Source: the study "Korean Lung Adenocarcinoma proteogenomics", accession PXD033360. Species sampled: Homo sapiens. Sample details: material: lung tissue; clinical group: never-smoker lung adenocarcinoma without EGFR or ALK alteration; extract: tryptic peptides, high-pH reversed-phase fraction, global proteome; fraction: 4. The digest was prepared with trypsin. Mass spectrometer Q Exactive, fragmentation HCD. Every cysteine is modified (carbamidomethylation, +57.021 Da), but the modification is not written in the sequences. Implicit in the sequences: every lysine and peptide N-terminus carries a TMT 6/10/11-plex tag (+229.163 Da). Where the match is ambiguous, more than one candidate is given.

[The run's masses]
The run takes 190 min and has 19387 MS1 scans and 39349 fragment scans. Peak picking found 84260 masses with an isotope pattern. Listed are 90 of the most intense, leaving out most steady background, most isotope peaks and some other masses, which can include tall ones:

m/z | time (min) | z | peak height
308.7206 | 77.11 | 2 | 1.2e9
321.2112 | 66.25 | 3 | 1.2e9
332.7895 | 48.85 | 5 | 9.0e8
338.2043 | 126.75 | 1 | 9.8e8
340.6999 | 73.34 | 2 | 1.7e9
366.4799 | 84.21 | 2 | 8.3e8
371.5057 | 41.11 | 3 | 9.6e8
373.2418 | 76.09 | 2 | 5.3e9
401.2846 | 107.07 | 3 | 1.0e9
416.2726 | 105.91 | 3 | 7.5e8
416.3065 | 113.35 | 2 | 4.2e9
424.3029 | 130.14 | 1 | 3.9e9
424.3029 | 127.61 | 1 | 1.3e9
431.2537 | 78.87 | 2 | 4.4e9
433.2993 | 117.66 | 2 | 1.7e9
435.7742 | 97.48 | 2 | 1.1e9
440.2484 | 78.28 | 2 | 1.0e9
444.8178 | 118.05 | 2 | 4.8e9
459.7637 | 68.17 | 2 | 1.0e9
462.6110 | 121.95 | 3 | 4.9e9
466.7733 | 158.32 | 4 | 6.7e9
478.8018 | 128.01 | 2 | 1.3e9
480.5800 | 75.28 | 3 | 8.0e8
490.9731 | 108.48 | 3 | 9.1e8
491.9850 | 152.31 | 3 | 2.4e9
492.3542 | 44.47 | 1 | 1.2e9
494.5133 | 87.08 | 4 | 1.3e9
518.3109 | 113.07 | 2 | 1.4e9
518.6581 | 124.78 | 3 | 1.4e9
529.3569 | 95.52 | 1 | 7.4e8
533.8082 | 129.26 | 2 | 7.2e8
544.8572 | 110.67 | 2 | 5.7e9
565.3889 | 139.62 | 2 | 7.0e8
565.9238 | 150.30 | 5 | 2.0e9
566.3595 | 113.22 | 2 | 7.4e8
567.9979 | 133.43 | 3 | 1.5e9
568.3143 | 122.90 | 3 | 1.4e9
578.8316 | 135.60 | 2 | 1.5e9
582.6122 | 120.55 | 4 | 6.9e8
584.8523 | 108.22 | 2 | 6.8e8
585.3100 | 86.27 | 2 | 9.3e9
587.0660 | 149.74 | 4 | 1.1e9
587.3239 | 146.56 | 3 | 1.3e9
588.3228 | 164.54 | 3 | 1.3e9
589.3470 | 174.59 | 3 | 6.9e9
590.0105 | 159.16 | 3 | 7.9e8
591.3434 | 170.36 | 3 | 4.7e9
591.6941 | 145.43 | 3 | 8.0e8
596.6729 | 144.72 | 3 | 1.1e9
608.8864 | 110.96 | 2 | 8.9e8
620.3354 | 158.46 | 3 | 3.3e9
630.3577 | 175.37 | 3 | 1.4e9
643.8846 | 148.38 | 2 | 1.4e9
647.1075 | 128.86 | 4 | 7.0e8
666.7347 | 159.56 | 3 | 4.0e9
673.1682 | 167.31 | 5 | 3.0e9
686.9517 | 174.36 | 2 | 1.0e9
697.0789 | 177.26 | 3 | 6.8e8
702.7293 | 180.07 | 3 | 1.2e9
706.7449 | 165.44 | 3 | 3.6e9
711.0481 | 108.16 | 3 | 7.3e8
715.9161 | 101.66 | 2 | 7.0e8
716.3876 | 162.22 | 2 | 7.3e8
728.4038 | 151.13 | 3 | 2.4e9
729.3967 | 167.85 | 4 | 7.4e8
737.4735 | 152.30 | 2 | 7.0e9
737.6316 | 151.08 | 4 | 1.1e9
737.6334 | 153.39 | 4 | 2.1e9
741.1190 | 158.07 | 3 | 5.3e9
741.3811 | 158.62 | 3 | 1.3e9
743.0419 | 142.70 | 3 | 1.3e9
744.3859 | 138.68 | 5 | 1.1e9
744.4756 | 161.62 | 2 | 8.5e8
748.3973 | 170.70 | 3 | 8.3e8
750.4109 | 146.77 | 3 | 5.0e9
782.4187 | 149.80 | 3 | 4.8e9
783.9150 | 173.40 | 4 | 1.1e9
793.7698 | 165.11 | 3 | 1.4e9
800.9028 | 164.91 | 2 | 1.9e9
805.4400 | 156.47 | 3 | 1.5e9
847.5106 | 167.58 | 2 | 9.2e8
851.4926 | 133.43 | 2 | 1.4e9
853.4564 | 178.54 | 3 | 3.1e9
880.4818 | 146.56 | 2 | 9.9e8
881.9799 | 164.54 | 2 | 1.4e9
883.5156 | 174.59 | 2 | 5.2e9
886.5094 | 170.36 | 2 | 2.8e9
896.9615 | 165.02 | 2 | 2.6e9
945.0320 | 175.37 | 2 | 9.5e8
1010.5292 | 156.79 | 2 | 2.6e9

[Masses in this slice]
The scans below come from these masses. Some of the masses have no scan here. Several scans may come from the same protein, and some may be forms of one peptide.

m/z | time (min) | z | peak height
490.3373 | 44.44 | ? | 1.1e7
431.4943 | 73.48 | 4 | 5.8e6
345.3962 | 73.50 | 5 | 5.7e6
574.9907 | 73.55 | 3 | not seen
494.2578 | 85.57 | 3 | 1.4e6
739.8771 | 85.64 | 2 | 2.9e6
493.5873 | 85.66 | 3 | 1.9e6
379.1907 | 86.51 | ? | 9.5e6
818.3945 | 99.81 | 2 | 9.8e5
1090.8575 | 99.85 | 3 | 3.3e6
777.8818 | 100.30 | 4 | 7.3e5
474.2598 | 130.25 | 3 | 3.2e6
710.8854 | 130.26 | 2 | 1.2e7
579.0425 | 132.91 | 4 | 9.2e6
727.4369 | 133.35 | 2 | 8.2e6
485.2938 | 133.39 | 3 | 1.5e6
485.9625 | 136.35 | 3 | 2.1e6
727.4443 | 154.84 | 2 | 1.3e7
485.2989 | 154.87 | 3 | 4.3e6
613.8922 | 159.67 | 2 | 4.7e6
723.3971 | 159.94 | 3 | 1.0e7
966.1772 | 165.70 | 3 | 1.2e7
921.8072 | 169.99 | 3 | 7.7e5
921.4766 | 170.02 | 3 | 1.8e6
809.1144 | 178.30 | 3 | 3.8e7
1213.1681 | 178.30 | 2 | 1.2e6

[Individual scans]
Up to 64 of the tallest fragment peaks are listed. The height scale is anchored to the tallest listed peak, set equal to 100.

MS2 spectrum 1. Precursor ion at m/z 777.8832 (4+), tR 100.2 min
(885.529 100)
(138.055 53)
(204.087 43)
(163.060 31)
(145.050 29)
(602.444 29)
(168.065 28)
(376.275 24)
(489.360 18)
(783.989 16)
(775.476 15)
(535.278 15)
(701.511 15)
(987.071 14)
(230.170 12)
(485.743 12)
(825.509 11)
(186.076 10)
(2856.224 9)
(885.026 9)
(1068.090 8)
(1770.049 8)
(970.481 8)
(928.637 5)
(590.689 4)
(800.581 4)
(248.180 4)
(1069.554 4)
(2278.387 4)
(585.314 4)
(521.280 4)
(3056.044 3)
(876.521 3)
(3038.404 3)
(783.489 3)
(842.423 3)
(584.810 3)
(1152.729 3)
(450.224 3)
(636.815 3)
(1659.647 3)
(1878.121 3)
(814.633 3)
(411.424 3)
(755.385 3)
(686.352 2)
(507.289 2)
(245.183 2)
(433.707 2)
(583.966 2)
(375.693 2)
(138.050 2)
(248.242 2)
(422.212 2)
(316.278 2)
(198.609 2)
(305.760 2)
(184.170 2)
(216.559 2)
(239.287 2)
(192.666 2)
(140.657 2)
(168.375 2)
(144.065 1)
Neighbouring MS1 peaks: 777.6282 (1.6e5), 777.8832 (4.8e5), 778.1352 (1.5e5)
Likeliest peptide: AN[+1540.5285]HSGAVVLLK as its M+1 isotope
Match confidence: good
Alternatives: -
Protein: Integrin alpha-6 (ITGA6, P23229)
Annotated peaks:
885.529,Y1 2+
138.055,HexNAc fragment oxonium
204.087,HexNAc oxonium
602.444,y(3)
168.065,HexNAc-2H2O oxonium
376.275,y(1)
489.360,y(2)
783.989,Y0 2+
535.278,b(3)-NH3
701.511,y(4)
987.071,Y2 2+
230.170,intact tag
186.076,HexNAc-H2O oxonium
1068.090,Y3 2+
1770.049,Y1
928.637,y(7)
590.689,Y1 3+
800.581,y(5)
1152.729,y(9)
245.183,y(2) 2+
375.693,b(6)-NH3 2+
144.065,HexNAc fragment oxonium

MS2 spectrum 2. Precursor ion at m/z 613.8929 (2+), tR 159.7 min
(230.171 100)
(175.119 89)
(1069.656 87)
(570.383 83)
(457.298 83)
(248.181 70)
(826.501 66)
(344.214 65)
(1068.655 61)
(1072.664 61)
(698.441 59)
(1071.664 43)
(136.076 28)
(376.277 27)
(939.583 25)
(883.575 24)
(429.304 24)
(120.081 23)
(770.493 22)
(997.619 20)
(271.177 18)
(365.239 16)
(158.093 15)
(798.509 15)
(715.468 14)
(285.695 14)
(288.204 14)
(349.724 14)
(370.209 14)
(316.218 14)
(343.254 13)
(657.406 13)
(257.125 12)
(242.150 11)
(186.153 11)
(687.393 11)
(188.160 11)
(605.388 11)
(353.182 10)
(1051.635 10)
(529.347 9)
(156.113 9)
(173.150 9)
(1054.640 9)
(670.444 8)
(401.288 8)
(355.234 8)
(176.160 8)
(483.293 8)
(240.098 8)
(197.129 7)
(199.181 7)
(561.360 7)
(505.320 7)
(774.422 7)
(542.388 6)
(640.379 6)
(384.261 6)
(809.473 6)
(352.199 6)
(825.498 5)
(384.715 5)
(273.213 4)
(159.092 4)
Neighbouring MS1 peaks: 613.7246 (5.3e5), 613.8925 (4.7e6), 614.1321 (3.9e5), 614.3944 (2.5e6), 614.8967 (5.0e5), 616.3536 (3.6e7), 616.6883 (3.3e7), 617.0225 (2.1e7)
Likeliest peptide: NLLQQLIR
Match confidence: firm
Alternatives: -
Protein: Sorting nexin-13 (SNX13, Q9Y5W8)
Annotated peaks:
230.171,intact tag
175.119,y(1)
570.383,b(3)
457.298,b(2)
826.501,b(5)
344.214,b(1)
698.441,b(4)
939.583,b(6)
883.575,y(7)
429.304,a(2)
770.493,y(6)
271.177,y(2)-NH3
158.093,y(1)-NH3
798.509,a(5)
288.204,y(2)
370.209,internal LQQ
316.218,a(1)
657.406,y(5)
257.125,internal QQ
242.150,internal LQ
529.347,y(4)
670.444,a(4)
401.288,y(3)
355.234,internal LLQ
483.293,internal LLQQ
542.388,a(3)
640.379,y(5)-NH3
384.261,y(3)-NH3
809.473,b(5)-NH3

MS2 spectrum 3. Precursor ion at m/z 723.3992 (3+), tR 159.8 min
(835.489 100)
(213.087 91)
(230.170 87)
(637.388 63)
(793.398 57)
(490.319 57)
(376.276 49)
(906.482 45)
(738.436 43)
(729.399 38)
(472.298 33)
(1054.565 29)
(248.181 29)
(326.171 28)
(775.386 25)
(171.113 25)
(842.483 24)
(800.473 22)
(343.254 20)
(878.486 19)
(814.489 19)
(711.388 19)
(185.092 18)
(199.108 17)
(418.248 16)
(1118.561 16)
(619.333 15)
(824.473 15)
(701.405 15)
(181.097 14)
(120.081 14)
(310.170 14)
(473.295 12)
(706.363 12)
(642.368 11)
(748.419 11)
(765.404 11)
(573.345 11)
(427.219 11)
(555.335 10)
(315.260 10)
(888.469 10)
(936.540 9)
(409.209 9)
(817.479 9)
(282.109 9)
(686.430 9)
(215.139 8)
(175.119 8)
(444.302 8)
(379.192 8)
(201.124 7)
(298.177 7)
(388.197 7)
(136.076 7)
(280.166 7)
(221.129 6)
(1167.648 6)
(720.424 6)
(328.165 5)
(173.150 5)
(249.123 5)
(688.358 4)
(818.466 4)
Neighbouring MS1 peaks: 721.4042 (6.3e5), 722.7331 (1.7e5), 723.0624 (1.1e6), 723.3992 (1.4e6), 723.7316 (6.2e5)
Likeliest peptide: LEM[+15.9949]SSLPDLTPTFNK as its M+1 isotope
Match confidence: firm
Alternatives: -
Protein: Laminin subunit beta-3 (LAMB3, Q13751)
Annotated peaks:
835.489,y(5)
213.087,internal PD
230.170,intact tag
637.388,y(3)
793.398,b(5)
490.319,y(2)
376.276,y(1)
906.482,b(6)
738.436,y(4)
729.399,b(5)-CH4SO
472.298,b(2)
1054.565,b(8)-CH4SO
326.171,internal LPD
775.386,b(5)-H2O
171.113,internal TP-CO
842.483,b(6)-CH4SO
343.254,b(1)
878.486,a(6)
185.092,internal PD-CO
199.108,internal TP
418.248,y(5) 2+
1118.561,b(8)
619.333,b(3)
181.097,internal TP-H2O
120.081,imm(F)
473.295,y(2)-NH3
706.363,b(4)
642.368,b(4)-CH4SO
765.404,a(5)
427.219,internal PDLT
555.335,b(3)-CH4SO
315.260,a(1)
888.469,b(6)-H2O
936.540,y(6)
817.479,y(5)-H2O
215.139,internal LT
444.302,a(2)
201.124,internal SL
298.177,internal SLP
280.166,internal SLP-H2O
221.129,internal TF-CO
1167.648,b(9)-CH4SO
720.424,y(4)-H2O
249.123,internal TF
688.358,b(4)-H2O
818.466,y(5)-NH3

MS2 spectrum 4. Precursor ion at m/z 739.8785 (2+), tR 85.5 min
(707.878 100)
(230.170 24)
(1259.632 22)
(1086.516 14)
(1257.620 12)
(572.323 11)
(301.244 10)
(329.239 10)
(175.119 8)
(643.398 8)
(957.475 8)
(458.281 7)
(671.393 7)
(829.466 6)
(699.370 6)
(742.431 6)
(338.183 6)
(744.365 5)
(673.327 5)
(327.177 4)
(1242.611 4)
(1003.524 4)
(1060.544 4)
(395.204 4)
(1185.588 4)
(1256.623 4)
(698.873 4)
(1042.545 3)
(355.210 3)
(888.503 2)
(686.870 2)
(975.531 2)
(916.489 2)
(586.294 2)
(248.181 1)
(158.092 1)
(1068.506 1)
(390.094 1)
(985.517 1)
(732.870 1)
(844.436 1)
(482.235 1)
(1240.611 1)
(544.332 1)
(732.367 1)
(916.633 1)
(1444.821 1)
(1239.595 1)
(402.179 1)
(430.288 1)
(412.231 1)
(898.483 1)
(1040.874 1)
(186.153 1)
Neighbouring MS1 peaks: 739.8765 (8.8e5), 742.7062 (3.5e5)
Likeliest peptide: VENVASSSGPM[+15.9949]R
Match confidence: firm
Alternatives: -
Protein: Laminin subunit beta-3 (LAMB3, Q13751)
Annotated peaks:
707.878,p-CH4SO 2+
230.170,intact tag
1086.516,y(11)-CH4SO
572.323,b(3)
301.244,a(1)
329.239,b(1)
175.119,y(1)
643.398,a(4)
957.475,y(10)-CH4SO
458.281,b(2)
671.393,b(4)
829.466,b(6)
742.431,b(5)
744.365,y(8)-CH4SO
673.327,y(7)-CH4SO
1003.524,b(8)
1060.544,b(9)
1042.545,b(9)-H2O
355.210,y(3)-CH4SO
888.503,a(7)
975.531,a(8)
916.489,b(7)
586.294,y(6)-CH4SO
158.092,y(1)-NH3
985.517,b(8)-H2O
544.332,a(3)
402.179,y(3)-NH3
430.288,a(2)
412.231,y(4)-CH4SO
898.483,b(7)-H2O

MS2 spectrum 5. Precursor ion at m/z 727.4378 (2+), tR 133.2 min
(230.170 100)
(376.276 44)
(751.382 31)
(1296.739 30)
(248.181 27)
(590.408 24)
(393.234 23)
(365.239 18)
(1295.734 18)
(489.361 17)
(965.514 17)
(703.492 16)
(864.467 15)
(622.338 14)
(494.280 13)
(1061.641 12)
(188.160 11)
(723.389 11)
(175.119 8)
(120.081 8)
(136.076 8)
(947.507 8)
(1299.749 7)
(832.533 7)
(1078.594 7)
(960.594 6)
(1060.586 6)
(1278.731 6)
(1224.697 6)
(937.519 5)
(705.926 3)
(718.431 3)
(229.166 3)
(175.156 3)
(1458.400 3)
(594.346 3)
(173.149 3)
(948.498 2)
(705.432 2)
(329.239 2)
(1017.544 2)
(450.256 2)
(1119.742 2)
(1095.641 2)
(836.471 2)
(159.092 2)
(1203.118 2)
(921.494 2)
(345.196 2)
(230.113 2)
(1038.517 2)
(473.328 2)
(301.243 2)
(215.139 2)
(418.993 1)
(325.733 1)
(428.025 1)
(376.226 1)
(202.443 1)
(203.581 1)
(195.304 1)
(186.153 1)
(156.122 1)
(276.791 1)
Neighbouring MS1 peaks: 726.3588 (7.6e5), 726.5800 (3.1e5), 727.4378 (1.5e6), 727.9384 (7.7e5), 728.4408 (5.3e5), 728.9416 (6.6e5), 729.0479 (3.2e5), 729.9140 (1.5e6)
Likeliest peptide: YTQELTLK
Match confidence: firm
Alternatives: -
Protein: Integrin alpha-6 (ITGA6, P23229)
Annotated peaks:
230.170,intact tag
376.276,y(1)
751.382,b(4)
590.408,y(3)
393.234,b(1)
365.239,a(1)
489.361,y(2)
965.514,b(6)
703.492,y(4)
864.467,b(5)
622.338,b(3)
494.280,b(2)
1061.641,y(7)
723.389,a(4)
136.076,imm(Y)
947.507,b(6)-H2O
832.533,y(5)
1078.594,b(7)
960.594,y(6)
1060.586,b(7)-H2O
937.519,a(6)
718.431,p-H2O 2+
594.346,a(3)
836.471,a(5)
230.113,internal TQ
215.139,internal LT

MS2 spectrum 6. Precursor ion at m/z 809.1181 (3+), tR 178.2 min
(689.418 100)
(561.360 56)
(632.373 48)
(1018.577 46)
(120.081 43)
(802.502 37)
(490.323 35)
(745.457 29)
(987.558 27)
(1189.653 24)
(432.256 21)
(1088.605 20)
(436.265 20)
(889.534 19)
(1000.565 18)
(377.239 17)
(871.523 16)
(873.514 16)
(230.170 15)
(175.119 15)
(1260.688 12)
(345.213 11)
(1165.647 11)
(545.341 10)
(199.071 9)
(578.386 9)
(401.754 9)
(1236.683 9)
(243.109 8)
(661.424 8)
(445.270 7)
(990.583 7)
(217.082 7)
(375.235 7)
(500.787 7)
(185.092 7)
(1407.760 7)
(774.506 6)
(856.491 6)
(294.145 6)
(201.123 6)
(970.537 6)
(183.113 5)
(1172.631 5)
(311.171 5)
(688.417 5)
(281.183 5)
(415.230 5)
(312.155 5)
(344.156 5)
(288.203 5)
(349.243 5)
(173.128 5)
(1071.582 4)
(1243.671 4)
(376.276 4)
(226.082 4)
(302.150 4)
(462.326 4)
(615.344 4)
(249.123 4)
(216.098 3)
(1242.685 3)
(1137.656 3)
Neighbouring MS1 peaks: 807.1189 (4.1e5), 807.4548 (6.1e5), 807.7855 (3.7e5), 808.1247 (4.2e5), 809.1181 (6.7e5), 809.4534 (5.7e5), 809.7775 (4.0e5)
Likeliest peptide: FLAQLSEFATTNQISLGSLR
Match confidence: firm
Alternatives: -
Protein: COMM domain-containing protein 7 (COMMD7, Q86VX2)
Annotated peaks:
689.418,b(4)
561.360,b(3)
632.373,y(6)
1018.577,b(7)
120.081,imm(F)
802.502,b(5)
490.323,b(2)
745.457,y(7)
987.558,y(9)
1189.653,y(11)
432.256,y(4)
1088.605,y(10)
889.534,b(6)
1000.565,b(7)-H2O
377.239,b(1)
871.523,b(6)-H2O
873.514,y(8)
230.170,intact tag
175.119,y(1)
1260.688,y(12)
1165.647,b(8)
545.341,y(5)
199.071,internal SE-H2O
1236.683,b(9)
243.109,internal NQ
661.424,a(4)
990.583,a(7)
217.082,internal SE
375.235,y(3)
1407.760,y(13)
774.506,a(5)
856.491,y(8)-NH3
201.123,internal LS
970.537,y(9)-NH3
183.113,internal LS-H2O
1172.631,y(11)-NH3
415.230,y(4)-NH3
344.156,internal TNQ
288.203,y(2)
349.243,a(1)
173.128,internal LS-CO
1071.582,y(10)-NH3
1243.671,y(12)-NH3
462.326,a(2)
615.344,y(6)-NH3
216.098,internal TN
1242.685,y(12)-H2O
1137.656,a(8)

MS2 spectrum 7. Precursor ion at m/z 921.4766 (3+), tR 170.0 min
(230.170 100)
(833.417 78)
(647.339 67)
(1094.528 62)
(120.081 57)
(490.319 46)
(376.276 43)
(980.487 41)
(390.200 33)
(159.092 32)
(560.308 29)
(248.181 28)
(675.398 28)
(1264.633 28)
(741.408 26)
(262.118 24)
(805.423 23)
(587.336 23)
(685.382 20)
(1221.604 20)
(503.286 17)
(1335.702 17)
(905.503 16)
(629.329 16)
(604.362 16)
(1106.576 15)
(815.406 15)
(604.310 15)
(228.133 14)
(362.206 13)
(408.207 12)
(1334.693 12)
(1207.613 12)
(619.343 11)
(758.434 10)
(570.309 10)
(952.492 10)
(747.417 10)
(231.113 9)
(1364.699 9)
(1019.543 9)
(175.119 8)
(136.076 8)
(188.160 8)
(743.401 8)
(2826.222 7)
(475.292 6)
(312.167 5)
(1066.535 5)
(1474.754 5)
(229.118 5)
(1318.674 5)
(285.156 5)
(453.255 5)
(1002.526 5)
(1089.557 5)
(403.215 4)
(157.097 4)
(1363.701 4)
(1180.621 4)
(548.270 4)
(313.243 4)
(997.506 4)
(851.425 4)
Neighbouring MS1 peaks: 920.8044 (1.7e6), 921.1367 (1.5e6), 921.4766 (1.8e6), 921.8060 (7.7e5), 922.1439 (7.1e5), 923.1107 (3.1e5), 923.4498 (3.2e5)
Likeliest peptide: CLGSWFNLGVLDSNFM[+15.9949]ANNK as its M+1 isotope
Match confidence: good
Alternatives: -
Protein: Transportin-3 (TNPO3, Q9Y5L0)
Annotated peaks:
230.170,intact tag
833.417,b(5)
647.339,b(4)
1094.528,b(7)
120.081,imm(F)
490.319,y(2)
376.276,y(1)
980.487,b(6)
390.200,b(1)
159.092,imm(W)
560.308,b(3)
675.398,y(4)
1264.633,b(9)
262.118,internal FN
805.423,a(5)
587.336,y(3)-NH3
1221.604,y(9)-CH4SO
503.286,b(2)
1335.702,a(10)
905.503,y(6)-CH4SO
629.329,b(4)-H2O
604.362,y(3)
1106.576,y(8)-CH4SO
815.406,b(5)-H2O
228.133,internal NL
362.206,a(1)
1334.693,y(10)-CH4SO
1207.613,b(8)
619.343,a(4)
758.434,y(5)-CH4SO
952.492,a(6)
1364.699,b(10) 13C
1019.543,y(7)-CH4SO
475.292,a(2)
1066.535,a(7)
229.118,internal LD
285.156,internal NLG
157.097,internal GV
1363.701,b(10)

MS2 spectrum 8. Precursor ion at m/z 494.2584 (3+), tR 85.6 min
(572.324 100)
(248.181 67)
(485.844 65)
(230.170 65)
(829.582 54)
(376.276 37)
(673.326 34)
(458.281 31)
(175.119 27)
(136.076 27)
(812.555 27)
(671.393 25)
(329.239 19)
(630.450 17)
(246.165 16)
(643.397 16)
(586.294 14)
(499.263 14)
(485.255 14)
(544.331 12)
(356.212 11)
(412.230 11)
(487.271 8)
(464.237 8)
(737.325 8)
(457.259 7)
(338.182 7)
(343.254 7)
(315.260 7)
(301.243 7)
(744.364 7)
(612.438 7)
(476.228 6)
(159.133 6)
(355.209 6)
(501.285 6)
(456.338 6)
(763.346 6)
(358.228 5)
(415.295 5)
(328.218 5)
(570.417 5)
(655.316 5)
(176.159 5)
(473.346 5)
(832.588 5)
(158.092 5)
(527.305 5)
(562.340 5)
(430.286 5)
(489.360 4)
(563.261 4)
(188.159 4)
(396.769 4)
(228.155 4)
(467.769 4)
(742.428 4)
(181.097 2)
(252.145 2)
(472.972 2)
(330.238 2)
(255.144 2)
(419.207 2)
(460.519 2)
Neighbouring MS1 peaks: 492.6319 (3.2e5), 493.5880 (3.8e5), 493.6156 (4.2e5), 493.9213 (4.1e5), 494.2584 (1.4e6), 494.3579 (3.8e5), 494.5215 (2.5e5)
Likeliest peptide: VENVASSSGPM[+15.9949]R as its M+2 isotope
Match confidence: fair
Alternatives: VENVASSSGP[+15.9949]MR as its M+2 isotope (speculative)
Protein: Laminin subunit beta-3 (LAMB3, Q13751)
Annotated peaks (first sequence):
572.324,b(3)
230.170,intact tag
673.326,y(7)-CH4SO
458.281,b(2)
175.119,y(1)
671.393,b(4)
329.239,b(1)
643.397,a(4)
586.294,y(6)-CH4SO
499.263,y(5)-CH4SO
544.331,a(3)
412.230,y(4)-CH4SO
737.325,y(7)
301.243,a(1)
744.364,y(8)-CH4SO
476.228,y(4)
355.209,y(3)-CH4SO
158.092,y(1)-NH3
430.286,a(2)
563.261,y(5)
742.428,b(5)
419.207,y(3)

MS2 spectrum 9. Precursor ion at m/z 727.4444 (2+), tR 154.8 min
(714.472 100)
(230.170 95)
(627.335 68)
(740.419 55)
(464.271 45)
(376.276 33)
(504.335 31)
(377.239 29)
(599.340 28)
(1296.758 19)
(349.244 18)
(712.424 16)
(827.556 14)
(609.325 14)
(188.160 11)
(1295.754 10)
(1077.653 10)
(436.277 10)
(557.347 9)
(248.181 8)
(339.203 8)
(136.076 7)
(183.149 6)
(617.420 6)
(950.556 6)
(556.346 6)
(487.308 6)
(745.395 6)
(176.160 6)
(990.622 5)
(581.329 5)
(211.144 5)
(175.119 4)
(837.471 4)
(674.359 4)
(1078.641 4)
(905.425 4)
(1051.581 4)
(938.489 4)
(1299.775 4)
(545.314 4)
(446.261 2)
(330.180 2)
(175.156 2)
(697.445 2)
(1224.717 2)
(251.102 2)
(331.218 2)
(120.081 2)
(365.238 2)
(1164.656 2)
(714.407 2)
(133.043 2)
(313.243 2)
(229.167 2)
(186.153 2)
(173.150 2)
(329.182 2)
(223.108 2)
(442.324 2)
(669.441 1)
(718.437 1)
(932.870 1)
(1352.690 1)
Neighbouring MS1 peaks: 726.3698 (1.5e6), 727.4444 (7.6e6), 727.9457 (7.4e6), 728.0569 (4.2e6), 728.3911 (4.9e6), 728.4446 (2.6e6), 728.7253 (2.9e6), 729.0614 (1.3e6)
Likeliest peptide: FSYLPIQK
Match confidence: firm
Alternatives: -
Protein: Integrin alpha-6 (ITGA6, P23229)
Annotated peaks:
714.472,y(4)
230.170,intact tag
627.335,b(3)
740.419,b(4)
464.271,b(2)
376.276,y(1)
504.335,y(2)
377.239,b(1)
599.340,a(3)
349.244,a(1)
712.424,a(4)
827.556,y(5)
609.325,b(3)-H2O
1077.653,y(7)
436.277,a(2)
339.203,internal PIQ
136.076,imm(Y)
183.149,internal LP-CO
617.420,y(3)
950.556,b(6)
487.308,y(2)-NH3
990.622,y(6)
211.144,internal LP
837.471,b(5)
446.261,b(2)-H2O
697.445,y(4)-NH3
251.102,internal SY
120.081,imm(F)
223.108,internal SY-CO
718.437,p-H2O 2+

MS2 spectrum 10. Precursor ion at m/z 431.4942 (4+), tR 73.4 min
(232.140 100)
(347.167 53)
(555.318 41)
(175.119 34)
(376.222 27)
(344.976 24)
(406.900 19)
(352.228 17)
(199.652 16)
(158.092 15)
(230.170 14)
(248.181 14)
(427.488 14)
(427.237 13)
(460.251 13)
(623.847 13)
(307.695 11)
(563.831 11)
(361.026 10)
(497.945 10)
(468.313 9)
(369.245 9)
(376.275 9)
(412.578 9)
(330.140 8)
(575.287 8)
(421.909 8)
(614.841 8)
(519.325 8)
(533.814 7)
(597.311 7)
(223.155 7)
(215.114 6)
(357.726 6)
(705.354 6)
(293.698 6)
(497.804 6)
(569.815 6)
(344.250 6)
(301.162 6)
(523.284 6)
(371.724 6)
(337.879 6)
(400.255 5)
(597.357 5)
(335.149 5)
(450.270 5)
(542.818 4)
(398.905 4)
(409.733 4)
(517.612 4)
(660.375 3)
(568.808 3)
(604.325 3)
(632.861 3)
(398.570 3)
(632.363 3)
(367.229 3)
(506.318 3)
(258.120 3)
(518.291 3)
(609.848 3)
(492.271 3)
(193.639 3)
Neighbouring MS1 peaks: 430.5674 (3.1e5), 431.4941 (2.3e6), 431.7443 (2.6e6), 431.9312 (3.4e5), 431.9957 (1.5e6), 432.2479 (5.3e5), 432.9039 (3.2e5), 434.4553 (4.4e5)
Likeliest peptide: RVEQIRDHIN[+0.9840]GR
Match confidence: firm
Alternatives: -
Protein: Laminin subunit beta-3 (LAMB3, Q13751)
Annotated peaks:
232.140,y(2)
347.167,y(3)
555.318,b(7)-NH3 2+
175.119,y(1)
376.222,b(7) 3+
158.092,y(1)-NH3
230.170,intact tag
427.488,p-NH3 4+ 13C
427.237,p-NH3 4+
460.251,y(4)
623.847,b(8)-NH3 2+
307.695,b(3) 2+
563.831,b(7) 2+
497.945,b(10) 3+
468.313,b(2)-NH3
330.140,y(3)-NH3
421.909,b(8) 3+
597.311,y(5)
215.114,y(2)-NH3
497.804,b(6)-NH3 2+
371.724,b(4) 2+
337.879,b(6) 3+
597.357,b(3)-NH3
632.861,b(8) 2+ 13C
632.363,b(8) 2+
506.318,b(6) 2+
193.639,b(1) 2+

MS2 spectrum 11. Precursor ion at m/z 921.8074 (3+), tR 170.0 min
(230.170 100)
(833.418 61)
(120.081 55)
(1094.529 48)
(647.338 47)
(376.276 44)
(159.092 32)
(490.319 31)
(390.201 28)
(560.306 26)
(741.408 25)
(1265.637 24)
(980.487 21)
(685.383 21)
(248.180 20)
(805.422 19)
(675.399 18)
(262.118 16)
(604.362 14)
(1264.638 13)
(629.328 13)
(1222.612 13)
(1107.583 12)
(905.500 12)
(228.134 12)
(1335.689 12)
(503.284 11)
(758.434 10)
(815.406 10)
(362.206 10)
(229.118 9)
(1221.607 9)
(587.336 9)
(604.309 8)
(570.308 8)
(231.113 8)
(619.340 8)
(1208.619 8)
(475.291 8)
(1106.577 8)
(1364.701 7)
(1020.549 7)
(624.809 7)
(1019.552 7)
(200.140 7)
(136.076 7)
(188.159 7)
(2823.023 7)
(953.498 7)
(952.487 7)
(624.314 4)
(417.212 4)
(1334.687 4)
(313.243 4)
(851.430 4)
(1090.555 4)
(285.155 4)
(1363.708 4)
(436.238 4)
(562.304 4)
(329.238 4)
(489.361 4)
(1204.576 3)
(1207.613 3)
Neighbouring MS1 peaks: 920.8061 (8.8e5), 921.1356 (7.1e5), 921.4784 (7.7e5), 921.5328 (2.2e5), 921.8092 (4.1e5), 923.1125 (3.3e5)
Likeliest peptide: CLGSWFNLGVLDSNFM[+15.9949]ANNK as its M+2 isotope
Match confidence: good
Alternatives: -
Protein: Transportin-3 (TNPO3, Q9Y5L0)
Annotated peaks:
230.170,intact tag
833.418,b(5)
120.081,imm(F)
1094.529,b(7)
647.338,b(4)
376.276,y(1)
159.092,imm(W)
490.319,y(2)
390.201,b(1)
560.306,b(3)
1265.637,b(9) 13C
980.487,b(6)
805.422,a(5)
675.399,y(4)
262.118,internal FN
604.362,y(3)
1264.638,b(9)
629.328,b(4)-H2O
1222.612,y(9)-CH4SO 13C
1107.583,y(8)-CH4SO 13C
905.500,y(6)-CH4SO
228.134,internal NL
1335.689,y(10)-CH4SO 13C
503.284,b(2)
758.434,y(5)-CH4SO
815.406,b(5)-H2O
362.206,a(1)
229.118,internal LD
1221.607,y(9)-CH4SO
587.336,y(3)-NH3
619.340,a(4)
1208.619,b(8) 13C
475.291,a(2)
1106.577,y(8)-CH4SO
1364.701,b(10) 13C
1020.549,y(7)-CH4SO 13C
1019.552,y(7)-CH4SO
200.140,internal NL-CO
953.498,a(6) 13C
952.487,a(6)
1334.687,y(10)-CH4SO
285.155,internal NLG
1363.708,b(10)
1207.613,b(8)

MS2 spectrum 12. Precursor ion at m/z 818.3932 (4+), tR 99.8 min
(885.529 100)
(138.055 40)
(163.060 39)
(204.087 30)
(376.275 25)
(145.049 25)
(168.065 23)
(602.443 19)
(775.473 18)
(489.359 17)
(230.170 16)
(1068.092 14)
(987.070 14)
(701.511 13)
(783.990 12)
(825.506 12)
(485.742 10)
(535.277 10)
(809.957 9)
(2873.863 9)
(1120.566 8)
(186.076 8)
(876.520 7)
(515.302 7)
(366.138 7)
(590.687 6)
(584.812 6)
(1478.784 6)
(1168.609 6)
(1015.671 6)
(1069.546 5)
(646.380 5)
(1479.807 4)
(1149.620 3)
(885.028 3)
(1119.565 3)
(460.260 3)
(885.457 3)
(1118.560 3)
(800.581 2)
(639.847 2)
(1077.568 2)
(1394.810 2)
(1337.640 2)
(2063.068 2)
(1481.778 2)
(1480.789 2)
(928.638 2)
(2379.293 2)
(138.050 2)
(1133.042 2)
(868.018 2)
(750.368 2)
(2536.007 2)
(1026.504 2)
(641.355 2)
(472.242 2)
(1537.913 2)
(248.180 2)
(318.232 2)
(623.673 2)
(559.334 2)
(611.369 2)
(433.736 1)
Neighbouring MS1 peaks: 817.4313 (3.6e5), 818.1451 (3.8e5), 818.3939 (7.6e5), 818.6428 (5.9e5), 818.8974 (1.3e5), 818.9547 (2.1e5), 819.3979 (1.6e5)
Likeliest peptide: AN[+1702.5813]HSGAVVLLK as its M+1 isotope
Match confidence: good
Alternatives: -
Protein: Integrin alpha-6 (ITGA6, P23229)
Annotated peaks:
885.529,Y1 2+
138.055,HexNAc fragment oxonium
204.087,HexNAc oxonium
376.275,y(1)
168.065,HexNAc-2H2O oxonium
602.443,y(3)
489.359,y(2)
230.170,intact tag
1068.092,Y3 2+
987.070,Y2 2+
701.511,y(4)
783.990,Y0 2+
535.277,b(3)-NH3
186.076,HexNAc-H2O oxonium
366.138,HexHexNAc oxonium
590.687,Y1 3+
1015.671,y(8)
800.581,y(5)
928.638,y(7)
750.368,b(6)-NH3
433.736,b(7) 2+

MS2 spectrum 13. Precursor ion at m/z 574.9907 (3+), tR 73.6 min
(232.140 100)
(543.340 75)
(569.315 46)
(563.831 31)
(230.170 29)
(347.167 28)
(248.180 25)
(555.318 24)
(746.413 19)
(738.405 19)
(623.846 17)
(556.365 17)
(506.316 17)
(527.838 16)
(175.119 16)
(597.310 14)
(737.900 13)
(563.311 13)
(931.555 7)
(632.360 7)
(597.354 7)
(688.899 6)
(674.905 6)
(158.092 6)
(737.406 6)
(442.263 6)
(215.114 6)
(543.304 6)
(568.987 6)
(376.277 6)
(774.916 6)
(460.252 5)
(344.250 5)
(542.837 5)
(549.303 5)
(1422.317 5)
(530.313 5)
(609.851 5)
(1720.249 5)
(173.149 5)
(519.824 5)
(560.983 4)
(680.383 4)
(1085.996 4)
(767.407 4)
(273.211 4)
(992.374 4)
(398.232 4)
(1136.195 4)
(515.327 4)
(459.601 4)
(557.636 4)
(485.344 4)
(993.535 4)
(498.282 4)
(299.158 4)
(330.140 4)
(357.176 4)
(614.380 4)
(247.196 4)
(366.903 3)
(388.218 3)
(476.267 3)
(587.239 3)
Same neutral mass as scan 10, at another charge and at about the same time. The peaks in common include scan 10's b(6) 2+, b(7) 2+, b(8) 2+, y(1), y(2), y(3), y(4) and y(5).
Likeliest peptide: RVEQIRDHIN[+0.9840]GR
Match confidence: firm
Alternatives: -
Protein: Laminin subunit beta-3 (LAMB3, Q13751)
Annotated peaks:
232.140,y(2)
569.315,p-NH3 3+
563.831,b(7) 2+
230.170,intact tag
347.167,y(3)
555.318,b(7)-NH3 2+
746.413,b(10) 2+
738.405,b(10)-NH3 2+ 13C
623.846,b(8)-NH3 2+
506.316,b(6) 2+
175.119,y(1)
597.310,y(5)
737.900,b(10)-NH3 2+
632.360,b(8) 2+
597.354,b(3)-NH3
688.899,b(9) 2+
158.092,y(1)-NH3
737.406,b(10)-H2O 2+
215.114,y(2)-NH3
568.987,p-H2O 3+
460.252,y(4)
680.383,b(9)-NH3 2+
485.344,b(2)
299.158,y(5) 2+
330.140,y(3)-NH3
357.176,internal VEQ
614.380,b(3)

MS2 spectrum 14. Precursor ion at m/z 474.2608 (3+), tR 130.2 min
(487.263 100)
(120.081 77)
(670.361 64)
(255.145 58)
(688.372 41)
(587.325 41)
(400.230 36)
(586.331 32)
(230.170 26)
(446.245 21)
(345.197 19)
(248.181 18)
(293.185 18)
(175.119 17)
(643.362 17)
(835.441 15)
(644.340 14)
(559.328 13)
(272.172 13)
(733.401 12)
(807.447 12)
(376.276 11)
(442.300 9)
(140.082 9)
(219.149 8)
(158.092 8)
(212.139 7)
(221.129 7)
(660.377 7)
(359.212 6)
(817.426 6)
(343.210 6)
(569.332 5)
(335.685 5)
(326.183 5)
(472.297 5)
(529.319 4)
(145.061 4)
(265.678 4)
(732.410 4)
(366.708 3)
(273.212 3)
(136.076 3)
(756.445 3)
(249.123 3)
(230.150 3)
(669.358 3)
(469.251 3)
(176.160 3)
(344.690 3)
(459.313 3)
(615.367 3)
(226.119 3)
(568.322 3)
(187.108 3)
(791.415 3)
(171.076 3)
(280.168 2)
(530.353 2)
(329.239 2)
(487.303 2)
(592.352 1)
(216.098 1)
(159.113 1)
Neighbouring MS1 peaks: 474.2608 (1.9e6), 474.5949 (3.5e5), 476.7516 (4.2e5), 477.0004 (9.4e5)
Likeliest peptide: DEITFVSGAPR
Match confidence: firm
Alternatives: -
Protein: Integrin alpha-6 (ITGA6, P23229)
Annotated peaks:
487.263,y(5)
120.081,imm(F)
670.361,b(4)-H2O
255.145,y(2)-NH3
688.372,b(4)
587.325,b(3)
400.230,y(4)
586.331,y(6)
230.170,intact tag
446.245,a(2)
345.197,b(1)
175.119,y(1)
835.441,b(5)
559.328,a(3)
272.172,y(2)
733.401,y(7)
807.447,a(5)
158.092,y(1)-NH3
221.129,internal TF-CO
660.377,a(4)
817.426,b(5)-H2O
343.210,y(3)
326.183,y(3)-NH3
145.061,internal SG
249.123,internal TF
469.251,y(5)-H2O
226.119,internal GAP
568.322,y(6)-H2O
187.108,internal VS
216.098,internal SGA
159.113,internal VS-CO

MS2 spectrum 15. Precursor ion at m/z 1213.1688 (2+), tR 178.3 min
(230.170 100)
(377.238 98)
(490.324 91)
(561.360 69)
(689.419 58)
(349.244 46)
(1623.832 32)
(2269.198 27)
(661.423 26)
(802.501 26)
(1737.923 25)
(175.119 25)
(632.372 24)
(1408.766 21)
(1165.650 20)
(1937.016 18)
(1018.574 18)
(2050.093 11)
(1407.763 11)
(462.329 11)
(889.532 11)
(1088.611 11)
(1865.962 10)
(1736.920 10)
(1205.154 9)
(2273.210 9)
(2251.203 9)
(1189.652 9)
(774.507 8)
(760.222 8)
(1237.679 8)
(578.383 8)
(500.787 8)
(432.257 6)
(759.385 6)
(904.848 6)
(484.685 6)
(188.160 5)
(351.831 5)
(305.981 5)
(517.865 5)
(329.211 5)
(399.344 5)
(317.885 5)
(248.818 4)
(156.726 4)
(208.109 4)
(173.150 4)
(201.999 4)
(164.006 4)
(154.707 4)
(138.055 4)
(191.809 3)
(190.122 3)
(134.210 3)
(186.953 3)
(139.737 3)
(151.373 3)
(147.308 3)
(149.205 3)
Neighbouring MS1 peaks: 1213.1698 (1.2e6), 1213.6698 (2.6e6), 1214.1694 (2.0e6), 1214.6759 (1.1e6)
Same neutral mass as scan 6, at another charge and at about the same time. Shared peaks include scan 6's b(7), b(8), y(1), y(4), y(6), y(10), y(11) and y(13).
Likeliest peptide: FLAQLSEFATTNQISLGSLR
Match confidence: firm
Alternatives: -
Protein: COMM domain-containing protein 7 (COMMD7, Q86VX2)
Annotated peaks:
230.170,intact tag
377.238,b(1)
490.324,b(2)
561.360,b(3)
689.419,b(4)
349.244,a(1)
1623.832,y(15)
661.423,a(4)
802.501,b(5)
175.119,y(1)
632.372,y(6)
1165.650,b(8)
1018.574,b(7)
1407.763,y(13)
462.329,a(2)
889.532,b(6)
1088.611,y(10)
1736.920,y(16)
2251.203,b(19)
1189.652,y(11)
774.507,a(5)
432.257,y(4)

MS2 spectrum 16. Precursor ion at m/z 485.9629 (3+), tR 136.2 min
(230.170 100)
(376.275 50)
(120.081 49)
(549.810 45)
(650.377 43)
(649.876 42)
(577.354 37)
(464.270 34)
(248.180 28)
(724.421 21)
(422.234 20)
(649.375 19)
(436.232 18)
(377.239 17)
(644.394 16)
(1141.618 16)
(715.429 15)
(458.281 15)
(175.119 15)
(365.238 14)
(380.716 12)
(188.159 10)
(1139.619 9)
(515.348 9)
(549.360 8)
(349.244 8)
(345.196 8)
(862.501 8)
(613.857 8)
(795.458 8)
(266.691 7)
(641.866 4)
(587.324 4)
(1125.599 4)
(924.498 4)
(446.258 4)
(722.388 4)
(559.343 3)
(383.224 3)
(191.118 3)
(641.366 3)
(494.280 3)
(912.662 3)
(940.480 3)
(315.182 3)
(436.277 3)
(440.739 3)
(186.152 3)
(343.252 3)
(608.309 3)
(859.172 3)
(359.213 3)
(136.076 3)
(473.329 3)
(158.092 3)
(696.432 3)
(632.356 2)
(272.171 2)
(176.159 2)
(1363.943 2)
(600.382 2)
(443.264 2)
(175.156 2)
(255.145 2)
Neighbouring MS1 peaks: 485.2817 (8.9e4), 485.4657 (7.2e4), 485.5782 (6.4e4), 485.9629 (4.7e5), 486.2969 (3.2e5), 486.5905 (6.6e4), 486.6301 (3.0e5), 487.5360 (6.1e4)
Likeliest peptide: FSLFAERK
Match confidence: firm
Alternatives: -
Protein: Integrin alpha-6 (ITGA6, P23229)
Annotated peaks:
230.170,intact tag
376.275,y(1)
120.081,imm(F)
577.354,b(3)
464.270,b(2)
724.421,b(4)
377.239,b(1)
644.394,y(3)-NH3
715.429,y(4)-NH3
515.348,y(2)-NH3
549.360,a(3)
349.244,a(1)
862.501,y(5)-NH3
795.458,b(5)
266.691,y(2) 2+
924.498,b(6)
446.258,b(2)-H2O
559.343,b(3)-H2O
436.277,a(2)
696.432,a(4)

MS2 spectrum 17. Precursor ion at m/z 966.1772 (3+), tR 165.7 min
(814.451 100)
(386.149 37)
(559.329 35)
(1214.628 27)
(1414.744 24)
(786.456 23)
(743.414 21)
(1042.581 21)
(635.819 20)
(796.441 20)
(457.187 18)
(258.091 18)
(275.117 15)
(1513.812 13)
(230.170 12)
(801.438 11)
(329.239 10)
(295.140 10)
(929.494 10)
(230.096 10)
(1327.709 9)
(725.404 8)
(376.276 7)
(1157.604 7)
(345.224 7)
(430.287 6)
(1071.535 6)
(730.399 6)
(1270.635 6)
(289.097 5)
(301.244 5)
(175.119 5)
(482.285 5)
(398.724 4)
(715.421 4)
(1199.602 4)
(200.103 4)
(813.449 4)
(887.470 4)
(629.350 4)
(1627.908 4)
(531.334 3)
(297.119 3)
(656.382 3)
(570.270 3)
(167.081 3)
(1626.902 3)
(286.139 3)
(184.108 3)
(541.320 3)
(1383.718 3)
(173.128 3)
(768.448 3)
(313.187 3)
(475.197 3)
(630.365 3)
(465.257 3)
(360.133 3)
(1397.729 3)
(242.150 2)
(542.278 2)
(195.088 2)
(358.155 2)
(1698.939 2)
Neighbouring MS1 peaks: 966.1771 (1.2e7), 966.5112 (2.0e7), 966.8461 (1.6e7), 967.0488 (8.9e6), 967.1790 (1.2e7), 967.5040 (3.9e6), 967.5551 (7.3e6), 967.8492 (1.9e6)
Likeliest peptide: VTEPSAPCQALVSIGDLQATFHGIR
Match confidence: firm
Alternatives: -
Protein: Serine/threonine-protein phosphatase 6 regulatory subunit 1 (PPP6R1, Q9UPN7)
Annotated peaks:
814.451,b(6)
386.149,internal PCQ
559.329,b(3)
1214.628,y(11)
1414.744,y(13)
786.456,a(6)
743.414,b(5)
1042.581,y(9)
796.441,b(6)-H2O
457.187,internal APCQ
258.091,internal PC
1513.812,y(14)
230.170,intact tag
801.438,y(7)
329.239,b(1)
929.494,y(8)
230.096,internal PC-CO
1327.709,y(12)
725.404,b(5)-H2O
1157.604,y(10)
345.224,y(3)
430.287,b(2)
1071.535,b(8)
730.399,y(6)
1270.635,b(10)
289.097,internal CQ
301.244,a(1)
175.119,y(1)
482.285,y(4)
715.421,a(5)
1199.602,b(9)
200.103,internal QA
629.350,y(5)
1627.908,y(15) 13C
531.334,a(3)
656.382,b(4)
570.270,internal PCQAL
1626.902,y(15)
286.139,internal IGD
541.320,b(3)-H2O
1383.718,b(11)
313.187,internal QAL
360.133,internal CQA
1397.729,y(13)-NH3
242.150,internal LQ
195.088,internal HG

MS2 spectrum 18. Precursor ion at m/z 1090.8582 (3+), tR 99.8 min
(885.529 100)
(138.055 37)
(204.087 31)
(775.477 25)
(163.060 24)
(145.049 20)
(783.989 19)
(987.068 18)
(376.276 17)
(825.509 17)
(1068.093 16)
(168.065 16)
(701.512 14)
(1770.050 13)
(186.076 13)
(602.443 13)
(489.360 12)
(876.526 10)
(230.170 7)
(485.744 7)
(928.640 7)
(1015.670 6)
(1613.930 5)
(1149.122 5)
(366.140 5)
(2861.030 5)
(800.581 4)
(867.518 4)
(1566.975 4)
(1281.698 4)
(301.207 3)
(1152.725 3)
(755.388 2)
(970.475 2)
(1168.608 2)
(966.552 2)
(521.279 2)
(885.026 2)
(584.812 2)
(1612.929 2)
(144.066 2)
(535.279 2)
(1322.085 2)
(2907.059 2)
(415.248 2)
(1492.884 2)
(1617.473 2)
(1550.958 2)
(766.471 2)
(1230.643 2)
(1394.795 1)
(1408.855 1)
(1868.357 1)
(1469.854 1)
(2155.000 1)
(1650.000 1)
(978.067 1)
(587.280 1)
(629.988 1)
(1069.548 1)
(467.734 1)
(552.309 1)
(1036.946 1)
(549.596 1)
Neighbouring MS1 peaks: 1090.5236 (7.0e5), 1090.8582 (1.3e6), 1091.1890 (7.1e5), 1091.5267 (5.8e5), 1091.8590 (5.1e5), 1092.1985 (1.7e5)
Likeliest peptide: AN[+1702.5813]HSGAVVLLK as its M+1 isotope
Match confidence: good
Alternatives: -
Protein: Integrin alpha-6 (ITGA6, P23229)
Annotated peaks:
885.529,Y1 2+
138.055,HexNAc fragment oxonium
204.087,HexNAc oxonium
783.989,Y0 2+
987.068,Y2 2+
376.276,y(1)
1068.093,Y3 2+
168.065,HexNAc-2H2O oxonium
701.512,y(4)
1770.050,Y1
186.076,HexNAc-H2O oxonium
602.443,y(3)
489.360,y(2)
230.170,intact tag
928.640,y(7)
1015.670,y(8)
1149.122,Y4 2+
366.140,HexHexNAc oxonium
800.581,y(5)
1566.975,Y0
301.207,b(1)
1152.725,y(9)
144.066,HexNAc fragment oxonium
535.279,b(3)-NH3
415.248,b(2)
552.309,b(3)

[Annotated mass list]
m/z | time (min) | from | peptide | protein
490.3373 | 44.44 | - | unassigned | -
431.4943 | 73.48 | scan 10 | RVEQIRDHIN[+0.9840]GR | LAMB3
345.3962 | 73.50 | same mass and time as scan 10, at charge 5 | RVEQIRDHIN[+0.9840]GR | LAMB3
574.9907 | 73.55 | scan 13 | RVEQIRDHIN[+0.9840]GR | LAMB3
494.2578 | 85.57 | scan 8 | VENVASSSGPM[+15.9949]R as its M+2 isotope (site uncertain) | LAMB3
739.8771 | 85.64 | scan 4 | VENVASSSGPM[+15.9949]R | LAMB3
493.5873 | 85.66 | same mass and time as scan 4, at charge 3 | VENVASSSGPM[+15.9949]R | LAMB3
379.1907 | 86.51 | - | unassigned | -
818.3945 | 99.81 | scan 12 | AN[+1702.5813]HSGAVVLLK as its M+1 isotope | ITGA6
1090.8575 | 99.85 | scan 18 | AN[+1702.5813]HSGAVVLLK as its M+1 isotope | ITGA6
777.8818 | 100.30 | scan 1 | AN[+1540.5285]HSGAVVLLK as its M+1 isotope | ITGA6
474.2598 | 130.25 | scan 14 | DEITFVSGAPR | ITGA6
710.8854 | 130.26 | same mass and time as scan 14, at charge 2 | DEITFVSGAPR | ITGA6
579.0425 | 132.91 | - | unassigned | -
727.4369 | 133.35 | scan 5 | YTQELTLK | ITGA6
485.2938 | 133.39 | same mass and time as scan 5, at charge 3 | YTQELTLK | ITGA6
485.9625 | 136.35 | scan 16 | FSLFAERK | ITGA6
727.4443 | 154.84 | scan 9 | FSYLPIQK | ITGA6
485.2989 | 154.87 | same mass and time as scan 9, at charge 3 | FSYLPIQK | ITGA6
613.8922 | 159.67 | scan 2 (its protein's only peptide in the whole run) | NLLQQLIR | SNX13 (rests on one peptide)
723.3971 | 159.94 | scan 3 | LEM[+15.9949]SSLPDLTPTFNK as its M+1 isotope | LAMB3
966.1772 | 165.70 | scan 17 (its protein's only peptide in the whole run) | VTEPSAPCQALVSIGDLQATFHGIR | PPP6R1 (rests on one peptide)
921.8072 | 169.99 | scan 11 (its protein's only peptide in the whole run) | CLGSWFNLGVLDSNFM[+15.9949]ANNK as its M+2 isotope | TNPO3 (rests on one peptide)
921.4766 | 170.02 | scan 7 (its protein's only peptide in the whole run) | CLGSWFNLGVLDSNFM[+15.9949]ANNK as its M+1 isotope | TNPO3 (rests on one peptide)
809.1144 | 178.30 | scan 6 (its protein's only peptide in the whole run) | FLAQLSEFATTNQISLGSLR | COMMD7 (rests on one peptide)
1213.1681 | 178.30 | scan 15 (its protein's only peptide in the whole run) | FLAQLSEFATTNQISLGSLR | COMMD7 (rests on one peptide)

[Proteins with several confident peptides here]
- Scans 1, 5, 9, 12, 14, 16 and 18: 5 peptides of Integrin alpha-6 (ITGA6, P23229). These scans cover residues 311-332, 587-594, 691-698 and 954-961 of its 1130 residues.
- Scans 3, 4, 8, 10 and 13: 3 peptides of Laminin subunit beta-3 (LAMB3, Q13751). These scans cover residues 82-93, 772-786 and 1153-1164 of its 1172 residues.